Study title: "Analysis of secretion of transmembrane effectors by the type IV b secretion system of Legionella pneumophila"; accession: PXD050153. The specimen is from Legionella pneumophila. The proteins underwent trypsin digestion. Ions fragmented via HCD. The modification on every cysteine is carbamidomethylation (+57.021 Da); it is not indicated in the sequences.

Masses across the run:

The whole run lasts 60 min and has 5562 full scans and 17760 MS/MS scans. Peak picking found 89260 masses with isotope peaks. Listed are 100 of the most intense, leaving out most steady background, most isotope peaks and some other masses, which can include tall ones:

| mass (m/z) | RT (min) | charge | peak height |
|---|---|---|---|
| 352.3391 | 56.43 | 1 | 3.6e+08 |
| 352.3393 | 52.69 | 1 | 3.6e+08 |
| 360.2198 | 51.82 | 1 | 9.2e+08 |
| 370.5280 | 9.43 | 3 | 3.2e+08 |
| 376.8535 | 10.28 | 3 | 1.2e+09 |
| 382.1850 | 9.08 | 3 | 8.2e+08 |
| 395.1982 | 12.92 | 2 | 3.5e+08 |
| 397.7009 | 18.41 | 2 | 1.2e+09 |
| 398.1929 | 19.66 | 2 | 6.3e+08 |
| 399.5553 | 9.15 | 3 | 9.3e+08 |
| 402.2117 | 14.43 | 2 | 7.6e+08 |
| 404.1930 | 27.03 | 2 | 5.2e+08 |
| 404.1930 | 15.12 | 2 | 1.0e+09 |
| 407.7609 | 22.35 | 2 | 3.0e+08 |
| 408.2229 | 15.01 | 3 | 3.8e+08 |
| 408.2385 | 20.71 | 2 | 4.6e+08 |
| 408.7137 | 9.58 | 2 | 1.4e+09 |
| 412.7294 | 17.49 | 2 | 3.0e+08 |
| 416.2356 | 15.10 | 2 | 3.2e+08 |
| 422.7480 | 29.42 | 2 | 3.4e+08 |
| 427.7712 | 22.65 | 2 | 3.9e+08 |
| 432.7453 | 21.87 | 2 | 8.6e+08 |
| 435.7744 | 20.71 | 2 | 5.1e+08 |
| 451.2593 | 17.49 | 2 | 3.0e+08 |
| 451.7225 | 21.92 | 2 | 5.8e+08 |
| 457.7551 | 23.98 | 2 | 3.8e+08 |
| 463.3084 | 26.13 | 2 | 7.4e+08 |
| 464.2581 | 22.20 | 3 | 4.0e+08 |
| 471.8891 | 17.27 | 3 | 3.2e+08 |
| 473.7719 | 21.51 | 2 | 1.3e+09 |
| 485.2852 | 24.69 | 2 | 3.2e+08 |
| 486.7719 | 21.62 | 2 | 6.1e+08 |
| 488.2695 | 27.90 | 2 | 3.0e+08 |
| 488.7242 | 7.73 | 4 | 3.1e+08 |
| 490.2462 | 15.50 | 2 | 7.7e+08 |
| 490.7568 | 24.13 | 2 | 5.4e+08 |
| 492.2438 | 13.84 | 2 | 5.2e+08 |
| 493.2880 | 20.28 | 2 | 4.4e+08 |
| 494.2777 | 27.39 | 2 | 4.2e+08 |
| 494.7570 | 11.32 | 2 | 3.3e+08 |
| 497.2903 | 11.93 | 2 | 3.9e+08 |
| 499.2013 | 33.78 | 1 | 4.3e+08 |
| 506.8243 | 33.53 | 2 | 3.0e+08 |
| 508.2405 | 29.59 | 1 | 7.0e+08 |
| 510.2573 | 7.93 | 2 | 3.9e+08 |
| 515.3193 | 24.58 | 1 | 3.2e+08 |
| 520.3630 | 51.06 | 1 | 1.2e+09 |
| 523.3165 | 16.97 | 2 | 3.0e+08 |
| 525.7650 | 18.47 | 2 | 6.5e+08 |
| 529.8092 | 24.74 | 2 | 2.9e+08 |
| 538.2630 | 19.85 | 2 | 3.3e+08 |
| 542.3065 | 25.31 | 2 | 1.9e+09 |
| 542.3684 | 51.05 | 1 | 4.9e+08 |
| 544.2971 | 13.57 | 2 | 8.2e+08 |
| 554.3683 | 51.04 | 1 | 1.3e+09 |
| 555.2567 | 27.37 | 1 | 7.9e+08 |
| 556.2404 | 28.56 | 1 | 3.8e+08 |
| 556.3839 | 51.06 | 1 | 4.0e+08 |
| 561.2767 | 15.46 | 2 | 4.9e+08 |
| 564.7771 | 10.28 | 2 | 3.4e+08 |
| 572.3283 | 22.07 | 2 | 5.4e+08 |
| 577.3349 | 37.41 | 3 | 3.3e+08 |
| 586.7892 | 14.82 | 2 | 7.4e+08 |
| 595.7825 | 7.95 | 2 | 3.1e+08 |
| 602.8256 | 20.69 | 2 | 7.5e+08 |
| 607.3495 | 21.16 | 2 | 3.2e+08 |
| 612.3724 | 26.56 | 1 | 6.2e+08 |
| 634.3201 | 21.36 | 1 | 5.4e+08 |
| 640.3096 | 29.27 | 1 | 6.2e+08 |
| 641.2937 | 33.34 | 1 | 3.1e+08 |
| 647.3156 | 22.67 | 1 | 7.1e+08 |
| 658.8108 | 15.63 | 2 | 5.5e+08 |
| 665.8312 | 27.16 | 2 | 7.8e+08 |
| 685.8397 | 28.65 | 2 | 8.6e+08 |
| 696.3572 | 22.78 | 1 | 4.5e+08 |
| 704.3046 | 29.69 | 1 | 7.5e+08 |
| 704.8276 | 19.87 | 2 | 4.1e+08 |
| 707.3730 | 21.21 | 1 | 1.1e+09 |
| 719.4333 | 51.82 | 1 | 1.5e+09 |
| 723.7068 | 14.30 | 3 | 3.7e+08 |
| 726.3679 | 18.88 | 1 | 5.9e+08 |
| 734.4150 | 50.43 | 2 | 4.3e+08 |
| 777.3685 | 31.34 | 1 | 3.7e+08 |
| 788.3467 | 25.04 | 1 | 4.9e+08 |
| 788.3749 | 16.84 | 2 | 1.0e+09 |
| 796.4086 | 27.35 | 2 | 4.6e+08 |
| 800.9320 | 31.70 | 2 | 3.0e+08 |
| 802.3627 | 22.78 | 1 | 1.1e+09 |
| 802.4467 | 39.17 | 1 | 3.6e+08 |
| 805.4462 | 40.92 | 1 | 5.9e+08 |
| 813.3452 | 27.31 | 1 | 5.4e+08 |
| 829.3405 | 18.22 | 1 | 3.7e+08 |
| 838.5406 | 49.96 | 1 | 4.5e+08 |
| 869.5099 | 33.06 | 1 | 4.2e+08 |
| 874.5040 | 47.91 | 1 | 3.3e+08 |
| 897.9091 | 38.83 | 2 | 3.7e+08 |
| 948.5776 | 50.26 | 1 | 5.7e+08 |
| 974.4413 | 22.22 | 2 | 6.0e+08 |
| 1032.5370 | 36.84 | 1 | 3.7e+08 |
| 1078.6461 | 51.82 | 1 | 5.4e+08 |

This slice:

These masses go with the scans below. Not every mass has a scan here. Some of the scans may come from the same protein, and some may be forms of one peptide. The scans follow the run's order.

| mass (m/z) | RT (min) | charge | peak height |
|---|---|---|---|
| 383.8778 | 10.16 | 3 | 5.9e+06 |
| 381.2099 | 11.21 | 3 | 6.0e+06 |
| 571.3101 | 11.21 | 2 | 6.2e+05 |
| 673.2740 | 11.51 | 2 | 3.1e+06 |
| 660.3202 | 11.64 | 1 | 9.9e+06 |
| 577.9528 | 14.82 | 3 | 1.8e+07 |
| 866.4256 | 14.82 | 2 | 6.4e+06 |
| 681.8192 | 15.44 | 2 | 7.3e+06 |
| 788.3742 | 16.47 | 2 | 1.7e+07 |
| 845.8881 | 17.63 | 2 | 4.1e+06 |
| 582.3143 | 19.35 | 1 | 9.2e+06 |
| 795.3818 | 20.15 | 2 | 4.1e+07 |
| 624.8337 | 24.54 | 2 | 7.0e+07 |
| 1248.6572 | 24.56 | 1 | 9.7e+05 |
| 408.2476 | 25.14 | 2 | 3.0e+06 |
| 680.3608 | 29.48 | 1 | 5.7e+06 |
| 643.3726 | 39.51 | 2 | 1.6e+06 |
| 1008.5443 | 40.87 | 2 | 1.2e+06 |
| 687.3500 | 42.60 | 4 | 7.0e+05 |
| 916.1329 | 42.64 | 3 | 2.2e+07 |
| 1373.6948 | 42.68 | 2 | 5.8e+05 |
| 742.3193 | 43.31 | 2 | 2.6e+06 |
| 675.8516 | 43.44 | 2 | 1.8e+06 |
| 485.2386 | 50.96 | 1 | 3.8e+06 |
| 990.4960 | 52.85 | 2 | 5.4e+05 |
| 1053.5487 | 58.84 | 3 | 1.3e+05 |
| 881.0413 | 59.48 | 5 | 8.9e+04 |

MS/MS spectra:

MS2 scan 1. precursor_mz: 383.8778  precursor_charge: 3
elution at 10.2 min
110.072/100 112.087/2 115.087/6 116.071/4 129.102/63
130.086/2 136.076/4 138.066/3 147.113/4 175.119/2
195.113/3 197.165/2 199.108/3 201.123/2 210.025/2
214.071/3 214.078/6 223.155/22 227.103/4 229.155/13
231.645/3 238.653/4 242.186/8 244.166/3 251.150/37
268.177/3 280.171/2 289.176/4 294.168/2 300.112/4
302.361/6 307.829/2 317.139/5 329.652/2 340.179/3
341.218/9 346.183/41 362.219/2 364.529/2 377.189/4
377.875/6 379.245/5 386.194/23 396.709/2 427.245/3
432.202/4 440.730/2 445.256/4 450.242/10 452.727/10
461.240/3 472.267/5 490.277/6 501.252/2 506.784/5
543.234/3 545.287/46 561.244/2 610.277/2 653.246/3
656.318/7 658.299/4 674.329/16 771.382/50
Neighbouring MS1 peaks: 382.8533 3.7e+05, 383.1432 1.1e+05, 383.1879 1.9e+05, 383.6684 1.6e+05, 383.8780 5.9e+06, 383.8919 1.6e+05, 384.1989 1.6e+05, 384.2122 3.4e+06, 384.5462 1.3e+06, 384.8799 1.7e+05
Possible peptides: {"HLKPECRPL": "99%"}
From: Phosphatidylserine decarboxylase proenzyme (psd, Q5ZRA9)
Fragment ions:
229.16: y2+
545.29: y4+
674.33: y5+
771.38: y6+
386.19: y6++
450.24: y7++
506.78: y8++
251.15: b2+
379.25: b3+
238.65: b4++
461.24: b7++
656.32: y5-H2O+
377.19: y6-H2O++
362.22: b3-NH3+
294.17: b5-H2O++
452.73: b7-NH3++
501.25: b8-NH3++
223.16: a2+
377.88: parent-H2O+++
199.11: int PE-CO
227.10: int PE
242.19: int LK
317.14: int CR
543.23: int PECR
110.07: imm. H
112.09: imm. R-NH3

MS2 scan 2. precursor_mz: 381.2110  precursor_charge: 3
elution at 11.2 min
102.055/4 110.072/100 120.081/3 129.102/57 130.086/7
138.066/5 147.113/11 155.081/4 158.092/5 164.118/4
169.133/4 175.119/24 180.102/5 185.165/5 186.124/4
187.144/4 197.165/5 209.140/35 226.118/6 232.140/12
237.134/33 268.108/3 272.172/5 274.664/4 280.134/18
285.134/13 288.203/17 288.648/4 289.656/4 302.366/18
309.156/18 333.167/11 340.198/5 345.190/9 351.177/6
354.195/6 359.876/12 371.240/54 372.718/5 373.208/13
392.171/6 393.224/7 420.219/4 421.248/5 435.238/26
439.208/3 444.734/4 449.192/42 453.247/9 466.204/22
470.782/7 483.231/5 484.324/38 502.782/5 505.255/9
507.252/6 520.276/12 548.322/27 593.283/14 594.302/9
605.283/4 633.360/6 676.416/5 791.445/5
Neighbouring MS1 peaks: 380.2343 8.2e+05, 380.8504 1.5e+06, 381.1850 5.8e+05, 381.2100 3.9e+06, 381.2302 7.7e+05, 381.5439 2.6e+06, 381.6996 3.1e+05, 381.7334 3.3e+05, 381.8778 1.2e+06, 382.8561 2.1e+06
Possible peptides: {"HVNDKLM[Oxidation]LR": "99%"}
From: Transporter (JBJ86_07890, A0A128XDU8)
Fragment ions:
175.12: y1+
288.20: y2+
435.24: y3+
548.32: y4+
274.66: y4++
676.42: y5+
791.45: y6+
453.25: y7++
502.78: y8++
237.13: b2+
351.18: b3+
466.20: b4+
594.30: b5+
354.20: b6++
158.09: y1-NH3+
371.24: y3-CH4SO+
484.32: y4-CH4SO+
421.25: y7-CH4SO++
444.73: y7-NH3++
470.78: y8-CH4SO++
333.17: b3-H2O+
288.65: b5-H2O++
345.19: b6-H2O++
209.14: a2+
359.88: parent-CH4SO+++
110.07: imm. H

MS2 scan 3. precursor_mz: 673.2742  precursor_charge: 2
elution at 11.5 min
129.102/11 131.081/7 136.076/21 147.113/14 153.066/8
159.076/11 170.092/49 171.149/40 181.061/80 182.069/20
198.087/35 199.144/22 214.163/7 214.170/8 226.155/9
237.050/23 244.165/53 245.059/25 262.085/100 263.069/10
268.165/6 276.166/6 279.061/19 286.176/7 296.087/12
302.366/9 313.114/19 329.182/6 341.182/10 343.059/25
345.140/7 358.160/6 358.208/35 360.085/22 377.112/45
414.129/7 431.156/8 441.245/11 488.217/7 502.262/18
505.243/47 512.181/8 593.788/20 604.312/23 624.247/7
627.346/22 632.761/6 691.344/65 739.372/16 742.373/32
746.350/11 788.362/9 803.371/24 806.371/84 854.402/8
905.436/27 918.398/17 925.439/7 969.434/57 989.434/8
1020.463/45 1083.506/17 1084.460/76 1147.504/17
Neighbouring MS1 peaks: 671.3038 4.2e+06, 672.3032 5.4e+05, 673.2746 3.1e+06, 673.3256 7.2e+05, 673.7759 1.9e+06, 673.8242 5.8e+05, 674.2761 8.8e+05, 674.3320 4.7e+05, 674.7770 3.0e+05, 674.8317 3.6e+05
Possible peptides: {"NM[Oxidation]DYDSVM[Oxidation]NPK": "99%"}
From: Trigger factor (tig, Q5ZUD8)
Fragment ions:
147.11: y1+
244.17: y2+
358.21: y3+
505.24: y4+
604.31: y5+
691.34: y6+
806.37: y7+
969.43: y8+
1084.46: y9+
262.09: b2+
377.11: b3+
129.10: y1-H2O+
226.16: y2-H2O+
341.18: y3-NH3+
441.25: y4-CH4SO+
488.22: y4-NH3+
627.35: y6-CH4SO+
742.37: y7-CH4SO+
788.36: y7-H2O+
905.44: y8-CH4SO+
1020.46: y9-CH4SO+
198.09: b2-CH4SO+
245.06: b2-NH3+
313.11: b3-CH4SO+
360.09: b3-NH3+
263.07: int M[Oxidation]D
136.08: imm. Y

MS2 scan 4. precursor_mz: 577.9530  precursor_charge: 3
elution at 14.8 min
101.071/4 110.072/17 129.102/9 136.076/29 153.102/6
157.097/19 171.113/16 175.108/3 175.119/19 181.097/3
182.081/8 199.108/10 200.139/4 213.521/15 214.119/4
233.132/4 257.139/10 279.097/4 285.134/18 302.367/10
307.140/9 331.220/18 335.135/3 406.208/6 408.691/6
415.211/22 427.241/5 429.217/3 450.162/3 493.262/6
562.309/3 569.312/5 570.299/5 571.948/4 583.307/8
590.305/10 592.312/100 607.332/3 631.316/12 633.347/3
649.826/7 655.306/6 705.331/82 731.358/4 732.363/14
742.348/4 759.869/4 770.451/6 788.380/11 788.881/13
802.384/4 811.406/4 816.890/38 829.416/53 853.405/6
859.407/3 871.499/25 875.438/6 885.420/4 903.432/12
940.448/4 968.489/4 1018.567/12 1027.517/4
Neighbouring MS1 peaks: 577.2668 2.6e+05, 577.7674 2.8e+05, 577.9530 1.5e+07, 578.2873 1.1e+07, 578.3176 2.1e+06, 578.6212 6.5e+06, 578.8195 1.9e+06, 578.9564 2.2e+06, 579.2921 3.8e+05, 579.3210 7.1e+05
Possible peptides: {"RVGGGYDPTPTNNIDR": "99%"}
From: Transporter (JBJ86_07890, A0A128XDU8)
Fragment ions:
175.12: y1+
631.32: y5+
732.36: y6+
829.42: y7+
415.21: y7++
1027.52: y9+
788.38: y15++
427.24: b5+
590.31: b6+
705.33: b7+
802.38: b8+
903.43: b9+
811.41: y7-H2O+
406.21: y7-H2O++
885.42: b9-H2O+
562.31: a6+
875.44: a9+
571.95: parent-H2O+++
214.12: int VGG
335.14: int GGGY
655.31: int PTNNID
136.08: imm. Y
788.88: y15++ M+1

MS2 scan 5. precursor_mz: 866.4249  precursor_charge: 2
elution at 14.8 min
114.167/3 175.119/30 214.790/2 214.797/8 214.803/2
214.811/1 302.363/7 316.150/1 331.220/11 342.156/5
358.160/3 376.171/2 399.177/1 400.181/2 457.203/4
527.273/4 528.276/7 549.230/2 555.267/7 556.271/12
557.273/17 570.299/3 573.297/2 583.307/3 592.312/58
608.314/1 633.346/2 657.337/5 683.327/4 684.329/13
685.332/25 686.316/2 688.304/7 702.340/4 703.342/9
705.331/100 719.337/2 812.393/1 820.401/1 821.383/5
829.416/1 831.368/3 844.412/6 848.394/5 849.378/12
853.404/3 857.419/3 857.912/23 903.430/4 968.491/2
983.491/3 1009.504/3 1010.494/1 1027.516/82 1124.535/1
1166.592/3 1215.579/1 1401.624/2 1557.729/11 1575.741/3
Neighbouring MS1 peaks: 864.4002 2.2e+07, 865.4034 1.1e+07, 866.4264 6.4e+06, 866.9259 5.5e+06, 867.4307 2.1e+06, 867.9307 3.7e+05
The same neutral mass as scan 4, in a different charge state and at about the same time. Shared peaks include that scan's b7+, b9+, y1+, y7+ and y9+.
Possible peptides: {"RVGGGYDPTPTNNIDR": "90%"}
From: Transporter (JBJ86_07890, A0A128XDU8)
Fragment ions:
175.12: y1+
829.42: y7+
1027.52: y9+
1575.74: y15+
705.33: b7+
903.43: b9+
1215.58: b12+
1557.73: b15+
812.39: y7-NH3+
1009.50: y9-H2O+
1010.49: y9-NH3+
1124.54: y10-H2O+
688.30: b7-NH3+
857.42: parent-H2O++
857.91: parent-NH3++
457.20: int NNID

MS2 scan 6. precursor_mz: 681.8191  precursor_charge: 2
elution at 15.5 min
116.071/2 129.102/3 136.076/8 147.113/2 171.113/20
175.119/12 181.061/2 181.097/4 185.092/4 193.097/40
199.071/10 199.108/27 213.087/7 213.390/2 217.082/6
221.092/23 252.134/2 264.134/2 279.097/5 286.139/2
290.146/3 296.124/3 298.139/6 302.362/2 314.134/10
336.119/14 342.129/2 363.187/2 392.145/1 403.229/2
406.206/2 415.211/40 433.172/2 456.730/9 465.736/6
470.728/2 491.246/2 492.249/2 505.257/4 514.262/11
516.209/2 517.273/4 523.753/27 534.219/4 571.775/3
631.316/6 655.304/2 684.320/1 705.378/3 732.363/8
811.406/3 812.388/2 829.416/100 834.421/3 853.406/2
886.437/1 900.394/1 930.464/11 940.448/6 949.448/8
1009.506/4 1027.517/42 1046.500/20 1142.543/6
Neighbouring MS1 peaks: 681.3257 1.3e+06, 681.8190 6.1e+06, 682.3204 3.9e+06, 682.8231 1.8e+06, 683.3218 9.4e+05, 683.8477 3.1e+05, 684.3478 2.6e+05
Against scan 5, the neutral mass is about 369.21 Da lighter. The peaks in common include that scan's y1+, y7+ and y9+. Moved by the same mass: scan 5's b7+ to 336.12 (b3+ here), b9+ to 534.22 (b5+ here).
Possible peptides: {"GYDPTPTNNIDR": "99%"}
From: Transporter (JBJ86_07890, A0A128XDU8)
Fragment ions:
175.12: y1+
290.15: y2+
403.23: y3+
517.27: y4+
631.32: y5+
732.36: y6+
829.42: y7+
415.21: y7++
930.46: y8+
465.74: y8++
1027.52: y9+
514.26: y9++
1142.54: y10+
571.78: y10++
221.09: b2+
336.12: b3+
433.17: b4+
534.22: b5+
811.41: y7-H2O+
812.39: y7-NH3+
406.21: y7-H2O++
456.73: y8-H2O++
1009.51: y9-H2O+
505.26: y9-H2O++
516.21: b5-H2O+
193.10: a2+
171.11: int PT-CO
181.10: int PT-H2O
185.09: int DP-CO
199.11: int PT
213.09: int DP
279.10: int YD
296.12: int DPT-H2O
314.13: int DPT
655.30: int PTNNID
136.08: imm. Y

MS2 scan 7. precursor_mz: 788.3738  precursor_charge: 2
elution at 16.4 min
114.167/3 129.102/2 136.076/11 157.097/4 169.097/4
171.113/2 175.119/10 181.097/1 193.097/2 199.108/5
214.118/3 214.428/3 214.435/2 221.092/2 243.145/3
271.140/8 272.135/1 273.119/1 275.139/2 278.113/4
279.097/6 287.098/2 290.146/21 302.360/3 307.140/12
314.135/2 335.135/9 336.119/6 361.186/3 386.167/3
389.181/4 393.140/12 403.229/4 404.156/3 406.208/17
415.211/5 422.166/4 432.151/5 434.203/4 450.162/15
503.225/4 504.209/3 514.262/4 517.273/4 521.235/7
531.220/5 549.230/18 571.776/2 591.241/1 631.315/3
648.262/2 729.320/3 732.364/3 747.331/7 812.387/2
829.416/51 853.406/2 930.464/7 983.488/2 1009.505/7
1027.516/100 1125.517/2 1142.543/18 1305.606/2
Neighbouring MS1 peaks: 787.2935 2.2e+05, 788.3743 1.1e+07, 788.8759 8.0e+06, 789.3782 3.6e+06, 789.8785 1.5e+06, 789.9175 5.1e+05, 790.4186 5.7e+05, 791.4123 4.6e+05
Relative to scan 5, this peptide measures about 156.10 Da lighter. Recurring here: scan 5's y1+, y7+ and y9+. Moved by the same mass: scan 5's b7+ to 549.23 (b6+ here), b9+ to 747.33 (b8+ here).
Possible peptides: {"VGGGYDPTPTNNIDR": "99%"}
From: Transporter (JBJ86_07890, A0A128XDU8)
Fragment ions:
175.12: y1+
290.15: y2+
403.23: y3+
517.27: y4+
631.32: y5+
732.36: y6+
829.42: y7+
415.21: y7++
930.46: y8+
1027.52: y9+
514.26: y9++
1142.54: y10+
571.78: y10++
1305.61: y11+
157.10: b2+
214.12: b3+
271.14: b4+
434.20: b5+
549.23: b6+
747.33: b8+
272.14: y2-H2O+
273.12: y2-NH3+
812.39: y7-NH3+
406.21: y7-H2O++
1009.51: y9-H2O+
1125.52: y10-NH3+
531.22: b6-H2O+
729.32: b8-H2O+
129.10: a2+
243.15: a4+
521.24: a6+
171.11: int PT-CO
181.10: int PT-H2O
193.10: int GY-CO
199.11: int PT
221.09: int GY
278.11: int GGY
279.10: int YD
314.14: int DPT
335.14: int GGGY
336.12: int GYD
393.14: int GGYD
136.08: imm. Y

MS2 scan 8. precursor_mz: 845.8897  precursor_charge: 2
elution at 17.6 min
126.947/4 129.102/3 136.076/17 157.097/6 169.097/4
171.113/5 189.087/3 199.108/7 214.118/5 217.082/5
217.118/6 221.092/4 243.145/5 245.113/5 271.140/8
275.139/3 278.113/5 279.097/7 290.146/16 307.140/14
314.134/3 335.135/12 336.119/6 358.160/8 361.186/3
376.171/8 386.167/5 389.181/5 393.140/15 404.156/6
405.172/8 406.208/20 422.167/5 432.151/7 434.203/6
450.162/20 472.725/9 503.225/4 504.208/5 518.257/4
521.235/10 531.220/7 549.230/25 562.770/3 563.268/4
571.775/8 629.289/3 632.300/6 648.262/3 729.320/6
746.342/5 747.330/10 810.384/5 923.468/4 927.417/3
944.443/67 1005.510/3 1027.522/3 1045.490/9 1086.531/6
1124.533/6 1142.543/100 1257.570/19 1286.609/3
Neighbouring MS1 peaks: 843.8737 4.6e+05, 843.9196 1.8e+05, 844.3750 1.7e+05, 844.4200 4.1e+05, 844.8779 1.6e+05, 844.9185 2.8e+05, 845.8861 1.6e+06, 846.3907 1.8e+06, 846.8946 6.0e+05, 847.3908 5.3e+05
Compared with scan 7, the neutral mass is about 115.03 Da heavier. Recurring here: scan 7's b2+, b3+, b4+, b5+, b6+ and b8+. Moved by the same mass: scan 7's y1+ to 290.15 (y2+ here), y2+ to 405.17 (y3+ here), y3+ to 518.26 (y4+ here), y4+ to 632.30 (y5+ here), y5+ to 746.34 (y6+ here).
Possible peptides: {"VGGGYDPTPTNNIDRD": "99%"}
From: Transporter (JBJ86_07890, A0A128XDU8)
Fragment ions:
290.15: y2+
405.17: y3+
518.26: y4+
632.30: y5+
746.34: y6+
944.44: y8+
472.73: y8++
1045.49: y9+
1142.54: y10+
571.78: y10++
1257.57: y11+
629.29: y11++
157.10: b2+
214.12: b3+
271.14: b4+
434.20: b5+
549.23: b6+
747.33: b8+
1286.61: b13+
1124.53: y10-H2O+
562.77: y10-H2O++
563.27: y10-NH3++
531.22: b6-H2O+
729.32: b8-H2O+
927.42: b10-H2O+
129.10: a2+
243.15: a4+
406.21: a5+
521.24: a6+
171.11: int PT-CO
199.11: int PT
221.09: int GY
278.11: int GGY
279.10: int YD
314.13: int DPT
335.14: int GGGY
336.12: int GYD
393.14: int GGYD
136.08: imm. Y

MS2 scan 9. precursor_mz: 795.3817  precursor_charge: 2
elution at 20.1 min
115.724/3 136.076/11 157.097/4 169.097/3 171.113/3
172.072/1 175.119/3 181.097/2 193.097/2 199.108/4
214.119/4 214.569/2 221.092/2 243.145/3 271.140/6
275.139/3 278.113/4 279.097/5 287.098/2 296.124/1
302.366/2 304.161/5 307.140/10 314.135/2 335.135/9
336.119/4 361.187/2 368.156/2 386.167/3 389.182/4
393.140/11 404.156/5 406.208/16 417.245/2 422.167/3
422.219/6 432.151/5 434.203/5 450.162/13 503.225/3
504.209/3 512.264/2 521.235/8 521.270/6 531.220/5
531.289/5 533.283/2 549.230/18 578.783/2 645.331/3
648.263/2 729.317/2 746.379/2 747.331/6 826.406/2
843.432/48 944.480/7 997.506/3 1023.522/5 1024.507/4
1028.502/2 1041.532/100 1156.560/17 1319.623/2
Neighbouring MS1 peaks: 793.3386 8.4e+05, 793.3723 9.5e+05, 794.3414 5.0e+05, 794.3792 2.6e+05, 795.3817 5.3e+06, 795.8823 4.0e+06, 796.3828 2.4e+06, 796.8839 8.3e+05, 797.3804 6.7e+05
Possible peptides: no confident match

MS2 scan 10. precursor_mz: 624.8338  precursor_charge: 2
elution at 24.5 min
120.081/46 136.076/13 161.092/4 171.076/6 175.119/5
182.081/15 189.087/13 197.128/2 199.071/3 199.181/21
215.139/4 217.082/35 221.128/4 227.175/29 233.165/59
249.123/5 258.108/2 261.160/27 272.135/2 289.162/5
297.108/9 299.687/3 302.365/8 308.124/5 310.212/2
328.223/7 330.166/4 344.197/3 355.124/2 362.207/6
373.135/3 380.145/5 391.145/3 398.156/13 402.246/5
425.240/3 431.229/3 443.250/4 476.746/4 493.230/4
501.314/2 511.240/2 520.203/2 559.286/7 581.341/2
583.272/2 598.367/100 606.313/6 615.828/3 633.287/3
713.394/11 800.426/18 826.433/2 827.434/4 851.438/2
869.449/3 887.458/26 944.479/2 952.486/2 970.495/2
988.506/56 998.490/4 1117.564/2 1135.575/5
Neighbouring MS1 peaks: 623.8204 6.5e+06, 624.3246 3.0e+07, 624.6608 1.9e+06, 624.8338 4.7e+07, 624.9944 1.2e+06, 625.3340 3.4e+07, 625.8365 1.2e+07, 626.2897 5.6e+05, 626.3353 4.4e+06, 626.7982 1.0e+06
Possible peptides: {"LFTSSDPVINR": "99%"}
From: Transporter (JBJ86_07890, A0A128XDU8)
Fragment ions:
175.12: y1+
289.16: y2+
402.25: y3+
501.31: y4+
598.37: y5+
299.69: y5++
713.39: y6+
800.43: y7+
887.46: y8+
988.51: y9+
1135.58: y10+
261.16: b2+
362.21: b3+
272.14: y2-NH3+
581.34: y5-NH3+
869.45: y8-H2O+
970.50: y9-H2O+
1117.56: y10-H2O+
559.29: y10-H2O++
344.20: b3-H2O+
431.23: b4-H2O+
633.29: b6-H2O+
233.17: a2+
615.83: parent-H2O++
161.09: int TS-CO
171.08: int TS-H2O
189.09: int TS
197.13: int PV
221.13: int FT-CO
249.12: int FT
310.21: int PVI
391.15: int TSSD
425.24: int DPVI
120.08: imm. F

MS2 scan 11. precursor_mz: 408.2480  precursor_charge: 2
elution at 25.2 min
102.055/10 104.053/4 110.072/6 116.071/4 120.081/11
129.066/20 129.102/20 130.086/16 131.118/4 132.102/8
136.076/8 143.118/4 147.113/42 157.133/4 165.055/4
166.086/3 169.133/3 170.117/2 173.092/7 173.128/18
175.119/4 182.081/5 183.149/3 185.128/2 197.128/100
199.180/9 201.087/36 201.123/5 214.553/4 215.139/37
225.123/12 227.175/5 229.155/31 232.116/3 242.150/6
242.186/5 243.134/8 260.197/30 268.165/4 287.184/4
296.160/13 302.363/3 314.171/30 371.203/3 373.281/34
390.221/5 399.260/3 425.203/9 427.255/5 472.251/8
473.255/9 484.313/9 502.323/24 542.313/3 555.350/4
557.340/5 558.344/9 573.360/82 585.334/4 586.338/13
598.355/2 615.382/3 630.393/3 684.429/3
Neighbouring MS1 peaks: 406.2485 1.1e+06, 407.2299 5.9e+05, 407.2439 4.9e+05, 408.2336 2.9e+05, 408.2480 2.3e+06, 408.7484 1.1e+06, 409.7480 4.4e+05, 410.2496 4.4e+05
Possible peptides: {"EIAELLK": "90%", "ELAELIK": "5%"}
From: Dot/Icm T4SS effector Ceg7 (ceg7, A0AAN5PIY5)
Fragment ions, assuming the first:
147.11: y1+
260.20: y2+
373.28: y3+
502.32: y4+
573.36: y5+
287.18: y5++
243.13: b2+
314.17: b3+
129.10: y1-H2O+
130.09: y1-NH3+
242.19: y2-H2O+
484.31: y4-H2O+
555.35: y5-H2O+
225.12: b2-H2O+
296.16: b3-H2O+
425.20: b4-H2O+
102.06: a1+
215.14: a2+
157.13: int IA-CO
173.09: int AE-CO
185.13: int IA
199.18: int LL-CO
201.09: int AE
227.18: int LL
427.26: int IAEL

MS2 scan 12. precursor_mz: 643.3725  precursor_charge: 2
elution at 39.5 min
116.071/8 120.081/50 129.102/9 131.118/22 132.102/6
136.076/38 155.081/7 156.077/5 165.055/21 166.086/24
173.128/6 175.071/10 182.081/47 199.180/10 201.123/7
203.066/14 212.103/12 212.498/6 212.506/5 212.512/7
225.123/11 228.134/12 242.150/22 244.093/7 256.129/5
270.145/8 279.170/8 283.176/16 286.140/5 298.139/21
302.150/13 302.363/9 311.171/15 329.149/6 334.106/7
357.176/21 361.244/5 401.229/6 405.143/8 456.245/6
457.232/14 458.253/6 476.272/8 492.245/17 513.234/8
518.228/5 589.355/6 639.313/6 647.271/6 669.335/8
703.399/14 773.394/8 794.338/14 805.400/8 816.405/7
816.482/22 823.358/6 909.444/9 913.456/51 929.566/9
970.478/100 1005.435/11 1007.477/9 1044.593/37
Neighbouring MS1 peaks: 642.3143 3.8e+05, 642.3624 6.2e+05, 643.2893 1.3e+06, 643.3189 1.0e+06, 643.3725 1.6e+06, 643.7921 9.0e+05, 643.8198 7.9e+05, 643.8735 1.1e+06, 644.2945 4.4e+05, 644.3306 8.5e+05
Possible peptides: {"LQDILNIDLTK": "99%"}
From: Dot/Icm T4SS effector Ceg7 (ceg7, A0AAN5PIY5)
Fragment ions:
361.24: y3+
476.27: y4+
589.36: y5+
703.40: y6+
816.48: y7+
929.57: y8+
1044.59: y9+
242.15: b2+
357.18: b3+
129.10: y1-H2O+
225.12: b2-NH3+

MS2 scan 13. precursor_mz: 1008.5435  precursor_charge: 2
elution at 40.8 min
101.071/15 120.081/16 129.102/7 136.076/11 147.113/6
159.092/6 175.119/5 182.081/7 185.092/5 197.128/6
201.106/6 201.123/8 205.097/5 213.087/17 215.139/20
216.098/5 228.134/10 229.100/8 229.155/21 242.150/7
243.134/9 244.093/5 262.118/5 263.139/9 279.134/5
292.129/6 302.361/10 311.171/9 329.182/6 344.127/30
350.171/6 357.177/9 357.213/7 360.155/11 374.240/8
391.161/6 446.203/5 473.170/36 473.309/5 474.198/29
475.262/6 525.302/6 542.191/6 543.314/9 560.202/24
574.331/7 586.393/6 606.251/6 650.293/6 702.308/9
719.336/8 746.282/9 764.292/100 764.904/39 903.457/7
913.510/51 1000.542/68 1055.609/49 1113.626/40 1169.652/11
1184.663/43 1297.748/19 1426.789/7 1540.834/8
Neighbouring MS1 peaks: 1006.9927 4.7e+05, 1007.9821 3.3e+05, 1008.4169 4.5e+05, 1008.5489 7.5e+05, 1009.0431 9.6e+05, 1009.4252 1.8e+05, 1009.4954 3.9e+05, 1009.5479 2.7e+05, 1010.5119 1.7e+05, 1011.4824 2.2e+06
Possible peptides: {"ISQFNELALSPEIVQTAR": "99%"}
From: Dot/Icm T4SS effector Ceg7 (ceg7, A0AAN5PIY5)
Fragment ions:
175.12: y1+
475.26: y4+
574.33: y5+
913.51: y8+
1000.54: y9+
1113.63: y10+
1184.66: y11+
1297.75: y12+
1426.79: y13+
1540.83: y14+
201.12: b2+
329.18: b3+
719.34: b6+
903.46: b8+
311.17: b3-H2O+
702.31: b6-NH3+
357.18: int NEL
391.16: int FNE
101.07: imm. Q
120.08: imm. F

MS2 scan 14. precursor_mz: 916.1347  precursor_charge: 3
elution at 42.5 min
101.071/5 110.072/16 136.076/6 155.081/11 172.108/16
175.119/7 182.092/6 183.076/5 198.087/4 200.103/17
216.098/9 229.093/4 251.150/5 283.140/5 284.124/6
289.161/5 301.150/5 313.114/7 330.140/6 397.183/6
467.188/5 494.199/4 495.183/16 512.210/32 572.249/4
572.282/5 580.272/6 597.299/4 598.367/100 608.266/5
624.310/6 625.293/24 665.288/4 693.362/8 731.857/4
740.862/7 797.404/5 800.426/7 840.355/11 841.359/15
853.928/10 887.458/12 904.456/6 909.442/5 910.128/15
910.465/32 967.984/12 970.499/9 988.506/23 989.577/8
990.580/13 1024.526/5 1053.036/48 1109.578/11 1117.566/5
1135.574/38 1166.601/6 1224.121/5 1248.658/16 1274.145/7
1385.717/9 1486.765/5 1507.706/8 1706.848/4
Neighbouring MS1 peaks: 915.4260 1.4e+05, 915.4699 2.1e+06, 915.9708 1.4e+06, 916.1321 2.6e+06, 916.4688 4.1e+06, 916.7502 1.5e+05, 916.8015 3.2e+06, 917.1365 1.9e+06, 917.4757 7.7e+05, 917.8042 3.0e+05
Relative to scan 10, the neutral mass is about 1497.73 Da heavier. Shared peaks include that scan's y1+, y2+, y5+, y7+, y8+, y9+ and y10+.
Possible peptides: {"QATNNIGLDIGYTHLFTSSDPVINR": "99%"}
From: Transporter (JBJ86_07890, A0A128XDU8)
Fragment ions:
175.12: y1+
289.16: y2+
598.37: y5+
800.43: y7+
887.46: y8+
988.51: y9+
1135.57: y10+
1248.66: y11+
1385.72: y12+
693.36: y12++
1486.77: y13+
1706.85: y15+
853.93: y15++
910.47: y16++
967.98: y17++
1024.53: y18++
1053.04: y19++
1109.58: y20++
1166.60: y21++
1274.15: y23++
200.10: b2+
301.15: b3+
970.50: y9-H2O+
1117.57: y10-H2O+
182.09: b2-H2O+
183.08: b2-NH3+
283.14: b3-H2O+
284.12: b3-NH3+
397.18: b4-H2O+
512.21: b5-NH3+
624.31: b6-H2O+
625.29: b6-NH3+
909.44: b9-H2O+
740.86: b14-H2O++
797.40: b15-H2O++
101.07: a1+
172.11: a2+
910.13: parent-H2O+++
198.09: int TN-H2O
216.10: int TN
229.09: int NN
251.15: int HL
330.14: int TNN
110.07: imm. H
136.08: imm. Y

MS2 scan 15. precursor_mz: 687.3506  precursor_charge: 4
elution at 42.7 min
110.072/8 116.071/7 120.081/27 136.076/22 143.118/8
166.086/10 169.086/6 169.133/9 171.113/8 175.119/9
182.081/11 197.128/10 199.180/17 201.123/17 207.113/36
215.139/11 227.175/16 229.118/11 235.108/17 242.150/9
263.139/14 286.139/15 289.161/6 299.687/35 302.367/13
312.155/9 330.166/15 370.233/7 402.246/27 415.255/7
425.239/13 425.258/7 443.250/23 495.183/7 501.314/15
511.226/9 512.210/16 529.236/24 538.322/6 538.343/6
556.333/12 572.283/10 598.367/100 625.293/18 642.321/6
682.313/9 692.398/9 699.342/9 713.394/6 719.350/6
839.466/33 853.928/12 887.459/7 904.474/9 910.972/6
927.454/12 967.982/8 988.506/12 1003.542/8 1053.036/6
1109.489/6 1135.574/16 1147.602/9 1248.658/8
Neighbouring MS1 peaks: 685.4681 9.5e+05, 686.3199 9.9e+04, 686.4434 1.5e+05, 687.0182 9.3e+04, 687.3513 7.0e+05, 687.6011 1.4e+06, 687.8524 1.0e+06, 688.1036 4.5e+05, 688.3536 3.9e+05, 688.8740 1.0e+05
The same neutral mass as scan 14, at another charge and at about the same time. Recurring here: scan 14's y5+, y8+, y9+, y10+, y11+, y15++, y17++ and y19++.
Possible peptides: {"QATNNIGLDIGYTHLFTSSDPVINR": "99%"}
From: Transporter (JBJ86_07890, A0A128XDU8)
Fragment ions:
175.12: y1+
289.16: y2+
402.25: y3+
501.31: y4+
598.37: y5+
299.69: y5++
713.39: y6+
887.46: y8+
988.51: y9+
1135.57: y10+
1248.66: y11+
853.93: y15++
967.98: y17++
1053.04: y19++
529.24: b5+
642.32: b6+
699.34: b7+
927.45: b9+
511.23: b5-H2O+
512.21: b5-NH3+
625.29: b6-NH3+
682.31: b7-NH3+
143.12: int IG-CO
169.13: int PV-CO
171.11: int IG
197.13: int PV
201.12: int LD-CO
229.12: int LD
286.14: int GLD
312.16: int DPV
425.24: int DPVI
110.07: imm. H
120.08: imm. F
136.08: imm. Y

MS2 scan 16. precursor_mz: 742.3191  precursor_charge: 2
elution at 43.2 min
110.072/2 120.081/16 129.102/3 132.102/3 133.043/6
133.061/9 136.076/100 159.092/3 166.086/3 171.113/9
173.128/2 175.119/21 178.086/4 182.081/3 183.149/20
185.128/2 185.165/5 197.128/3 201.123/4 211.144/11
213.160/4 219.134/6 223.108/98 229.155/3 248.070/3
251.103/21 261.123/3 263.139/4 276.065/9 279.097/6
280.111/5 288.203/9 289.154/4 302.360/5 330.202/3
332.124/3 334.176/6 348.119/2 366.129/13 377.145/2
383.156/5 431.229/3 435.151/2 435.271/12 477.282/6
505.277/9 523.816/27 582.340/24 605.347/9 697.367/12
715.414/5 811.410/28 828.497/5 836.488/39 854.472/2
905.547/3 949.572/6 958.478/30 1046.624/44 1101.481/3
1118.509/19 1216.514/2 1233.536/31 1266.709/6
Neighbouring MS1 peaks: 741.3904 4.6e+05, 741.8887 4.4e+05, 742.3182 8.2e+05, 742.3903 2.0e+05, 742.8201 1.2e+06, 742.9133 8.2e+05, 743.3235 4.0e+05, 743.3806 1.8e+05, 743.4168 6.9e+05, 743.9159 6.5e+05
Possible peptides: {"SYDCFNDFFIR": "99%"}
From: Phosphatidylserine decarboxylase proenzyme (psd, Q5ZRA9)
Fragment ions:
175.12: y1+
288.20: y2+
435.27: y3+
582.34: y4+
697.37: y5+
811.41: y6+
958.48: y7+
1118.51: y8+
1233.54: y9+
251.10: b2+
366.13: b3+
1101.48: y8-NH3+
1216.51: y9-NH3+
348.12: b3-H2O+
223.11: a2+
248.07: int DC-CO
276.07: int DC
279.10: int YD
377.15: int FND
120.08: imm. F
133.04: imm. C(cam)
136.08: imm. Y

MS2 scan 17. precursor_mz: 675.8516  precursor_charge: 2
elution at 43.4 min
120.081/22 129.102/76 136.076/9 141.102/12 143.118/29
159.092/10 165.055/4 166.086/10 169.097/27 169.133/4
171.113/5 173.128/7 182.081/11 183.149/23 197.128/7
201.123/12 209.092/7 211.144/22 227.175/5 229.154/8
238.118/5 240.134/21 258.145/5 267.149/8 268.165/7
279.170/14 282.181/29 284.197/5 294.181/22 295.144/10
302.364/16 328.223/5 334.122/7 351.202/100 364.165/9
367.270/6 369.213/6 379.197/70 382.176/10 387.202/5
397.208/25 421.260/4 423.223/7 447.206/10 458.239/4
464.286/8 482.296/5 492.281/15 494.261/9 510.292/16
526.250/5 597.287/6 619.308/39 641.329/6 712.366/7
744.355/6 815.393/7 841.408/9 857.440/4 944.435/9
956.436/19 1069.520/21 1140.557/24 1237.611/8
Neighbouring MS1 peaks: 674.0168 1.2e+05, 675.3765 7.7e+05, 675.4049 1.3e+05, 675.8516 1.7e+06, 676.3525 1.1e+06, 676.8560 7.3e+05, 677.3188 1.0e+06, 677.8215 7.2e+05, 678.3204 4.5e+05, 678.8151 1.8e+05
Possible peptides: {"LPALDEAFAEKF": "99%"}
From: Trigger factor (tig, Q5ZUD8)
Fragment ions:
166.09: y1+
294.18: y2+
423.22: y3+
494.26: y4+
641.33: y5+
712.37: y6+
841.41: y7+
956.44: y8+
1069.52: y9+
1140.56: y10+
1237.61: y11+
619.31: y11++
211.14: b2+
282.18: b3+
510.29: b5+
857.44: b8+
492.28: b5-H2O+
183.15: a2+
482.30: a5+
397.21: int PALD
526.25: int PALDE
597.29: int PALDEA
120.08: imm. F

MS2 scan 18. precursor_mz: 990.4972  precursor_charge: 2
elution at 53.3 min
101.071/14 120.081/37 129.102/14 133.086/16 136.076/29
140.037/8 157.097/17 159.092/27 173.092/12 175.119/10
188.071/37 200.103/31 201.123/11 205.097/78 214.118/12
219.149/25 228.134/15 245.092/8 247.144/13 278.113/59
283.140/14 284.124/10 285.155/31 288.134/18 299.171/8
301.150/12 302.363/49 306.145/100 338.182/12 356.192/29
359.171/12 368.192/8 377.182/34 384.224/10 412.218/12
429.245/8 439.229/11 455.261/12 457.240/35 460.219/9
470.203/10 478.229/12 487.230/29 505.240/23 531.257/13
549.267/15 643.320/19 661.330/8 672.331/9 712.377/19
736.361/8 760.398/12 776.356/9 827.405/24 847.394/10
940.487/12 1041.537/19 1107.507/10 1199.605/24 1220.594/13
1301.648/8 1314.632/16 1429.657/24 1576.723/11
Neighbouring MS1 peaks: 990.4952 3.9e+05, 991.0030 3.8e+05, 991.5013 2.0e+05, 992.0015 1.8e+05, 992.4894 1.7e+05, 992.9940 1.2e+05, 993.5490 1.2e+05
Possible peptides: {"YNVTASGTAGANLVGVQATW": "99%"}
From: Transporter (JBJ86_07890, A0A128XDU8)
Fragment ions:
205.10: y1+
306.15: y2+
505.24: y4+
661.33: y6+
760.40: y7+
278.11: b2+
377.18: b3+
478.23: b4+
549.27: b5+
1107.51: b12+
1220.59: b13+
288.13: y2-H2O+
487.23: y4-H2O+
643.32: y6-H2O+
1041.54: y10-NH3+
359.17: b3-H2O+
460.22: b4-H2O+
531.26: b5-H2O+
776.36: b8-H2O+
847.39: b9-H2O+
1301.65: b14-H2O+
129.10: int VG-CO
157.10: int VG
173.09: int TA
200.10: int QA
201.12: int VT
214.12: int NV
228.13: int NL
283.14: int QAT-H2O
285.16: int GVQ
299.17: int ANL
301.15: int QAT
356.19: int GANL
384.22: int NLVG
101.07: imm. Q
136.08: imm. Y
159.09: imm. W

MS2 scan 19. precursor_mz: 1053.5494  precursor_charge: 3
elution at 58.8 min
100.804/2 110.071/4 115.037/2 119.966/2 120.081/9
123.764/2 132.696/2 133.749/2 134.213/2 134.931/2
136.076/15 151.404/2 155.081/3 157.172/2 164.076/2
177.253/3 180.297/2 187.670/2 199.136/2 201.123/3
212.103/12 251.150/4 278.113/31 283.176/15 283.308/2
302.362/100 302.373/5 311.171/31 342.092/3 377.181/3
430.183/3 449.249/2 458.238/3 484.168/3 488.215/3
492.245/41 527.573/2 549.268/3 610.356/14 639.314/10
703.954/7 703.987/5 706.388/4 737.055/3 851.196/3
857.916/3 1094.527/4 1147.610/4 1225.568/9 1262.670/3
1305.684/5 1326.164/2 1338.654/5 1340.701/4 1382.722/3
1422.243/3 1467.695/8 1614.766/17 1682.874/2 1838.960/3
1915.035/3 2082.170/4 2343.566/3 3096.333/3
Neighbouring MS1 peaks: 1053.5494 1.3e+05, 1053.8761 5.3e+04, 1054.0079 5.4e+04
Possible peptides: {"YNVTASGTAGANLVGVQATWTIDKEPPAPTK as its M+1 isotope": "80%", "YNVTASGTAGAN[Deamidated]LVGVQATWTIDKEPPAPTK": "10%"}
From: Transporter (JBJ86_07890, A0A128XDU8)
Fragment ions, assuming the first:
610.36: y6+
1382.72: y12+
1682.87: y15+
1838.96: y17+
1340.70: y27++
278.11: b2+
377.18: b3+
549.27: b5+
136.08: imm. Y

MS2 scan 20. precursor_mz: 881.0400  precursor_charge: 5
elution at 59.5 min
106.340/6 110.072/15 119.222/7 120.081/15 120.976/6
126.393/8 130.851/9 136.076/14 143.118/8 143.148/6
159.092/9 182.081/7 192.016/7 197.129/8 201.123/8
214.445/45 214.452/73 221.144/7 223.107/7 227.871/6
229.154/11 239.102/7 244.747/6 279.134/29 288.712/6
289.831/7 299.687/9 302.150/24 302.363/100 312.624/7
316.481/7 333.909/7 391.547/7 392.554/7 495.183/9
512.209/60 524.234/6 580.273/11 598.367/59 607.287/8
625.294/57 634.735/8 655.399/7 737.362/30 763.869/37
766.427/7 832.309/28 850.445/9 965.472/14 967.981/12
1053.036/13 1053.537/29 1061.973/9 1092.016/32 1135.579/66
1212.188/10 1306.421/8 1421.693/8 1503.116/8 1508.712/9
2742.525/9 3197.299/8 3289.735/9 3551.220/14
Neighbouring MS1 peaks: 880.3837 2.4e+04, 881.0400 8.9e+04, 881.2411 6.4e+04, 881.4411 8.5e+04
Possible peptides: {"LPDTDRWALSAGAHYQATNNIGLDIGYTHLFTSSDPVINR as its M+1 isotope": "60%", "other": "40%"}
From: Transporter (JBJ86_07890, A0A128XDU8), if the peptide is right
Fragment ions:
598.37: y5+
299.69: y5++
1135.58: y10+
967.98: y17++
1053.04: y19++
1092.02: b20++
524.23: b5-H2O+
737.36: b14-H2O++
110.07: imm. H
120.08: imm. F
136.08: imm. Y
159.09: imm. W
1053.54: y19++ M+1

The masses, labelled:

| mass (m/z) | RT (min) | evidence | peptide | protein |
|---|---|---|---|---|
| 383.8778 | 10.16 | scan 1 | HLKPECRPL | psd |
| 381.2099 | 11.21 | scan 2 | HVNDKLM[Oxidation]LR | Transporter (A0A128XDU8) |
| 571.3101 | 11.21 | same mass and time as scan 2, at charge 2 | HVNDKLM[Oxidation]LR | Transporter (A0A128XDU8) |
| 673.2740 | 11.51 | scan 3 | NM[Oxidation]DYDSVM[Oxidation]NPK | tig |
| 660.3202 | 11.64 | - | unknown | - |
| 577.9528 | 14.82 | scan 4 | RVGGGYDPTPTNNIDR | Transporter (A0A128XDU8) |
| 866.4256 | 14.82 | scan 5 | RVGGGYDPTPTNNIDR | Transporter (A0A128XDU8) |
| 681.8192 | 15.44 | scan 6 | GYDPTPTNNIDR | Transporter (A0A128XDU8) |
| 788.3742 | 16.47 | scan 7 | VGGGYDPTPTNNIDR | Transporter (A0A128XDU8) |
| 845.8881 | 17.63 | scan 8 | VGGGYDPTPTNNIDRD | Transporter (A0A128XDU8) |
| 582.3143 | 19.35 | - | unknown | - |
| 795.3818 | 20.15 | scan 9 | unknown | - |
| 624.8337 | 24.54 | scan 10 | LFTSSDPVINR | Transporter (A0A128XDU8) |
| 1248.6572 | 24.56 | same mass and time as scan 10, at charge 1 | LFTSSDPVINR | Transporter (A0A128XDU8) |
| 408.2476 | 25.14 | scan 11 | EIAELLK | ceg7 |
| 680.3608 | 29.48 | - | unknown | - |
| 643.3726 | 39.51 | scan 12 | LQDILNIDLTK | ceg7 |
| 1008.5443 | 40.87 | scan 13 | ISQFNELALSPEIVQTAR | ceg7 |
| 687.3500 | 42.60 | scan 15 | QATNNIGLDIGYTHLFTSSDPVINR | Transporter (A0A128XDU8) |
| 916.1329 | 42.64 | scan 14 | QATNNIGLDIGYTHLFTSSDPVINR | Transporter (A0A128XDU8) |
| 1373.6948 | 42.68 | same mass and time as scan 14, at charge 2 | QATNNIGLDIGYTHLFTSSDPVINR | Transporter (A0A128XDU8) |
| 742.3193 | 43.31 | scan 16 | SYDCFNDFFIR | psd |
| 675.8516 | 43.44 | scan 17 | LPALDEAFAEKF | tig |
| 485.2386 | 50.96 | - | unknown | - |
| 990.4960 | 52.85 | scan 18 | YNVTASGTAGANLVGVQATW | Transporter (A0A128XDU8) |
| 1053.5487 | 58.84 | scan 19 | YNVTASGTAGANLVGVQATWTIDKEPPAPTK as its M+1 isotope (uncertain) | Transporter (A0A128XDU8) |
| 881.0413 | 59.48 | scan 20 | LPDTDRWALSAGAHYQATNNIGLDIGYTHLFTSSDPVINR as its M+1 isotope (uncertain) | Transporter (A0A128XDU8), if the peptide is right |

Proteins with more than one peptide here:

- Scans 1 and 16: 2 peptides of Phosphatidylserine decarboxylase proenzyme (psd, Q5ZRA9). These scans cover residues 60-79 of its 283 residues.
- Scans 2, 4, 5, 6, 7, 8, 10, 14, 15, 18 and 19: 9 peptides of Transporter (JBJ86_07890, A0A128XDU8). These scans cover residues 386-410, 428-452 and 462-492 of its 492 residues. Scan 20 may belong here too.
- Scans 3 and 17: 2 peptides of Trigger factor (tig, Q5ZUD8). These scans cover residues 245-256 and 425-435 of its 443 residues.
- Scans 11, 12 and 13: 3 peptides of Dot/Icm T4SS effector Ceg7 (ceg7, A0AAN5PIY5). These scans cover residues 53-63, 137-154 and 221-227 of its 368 residues.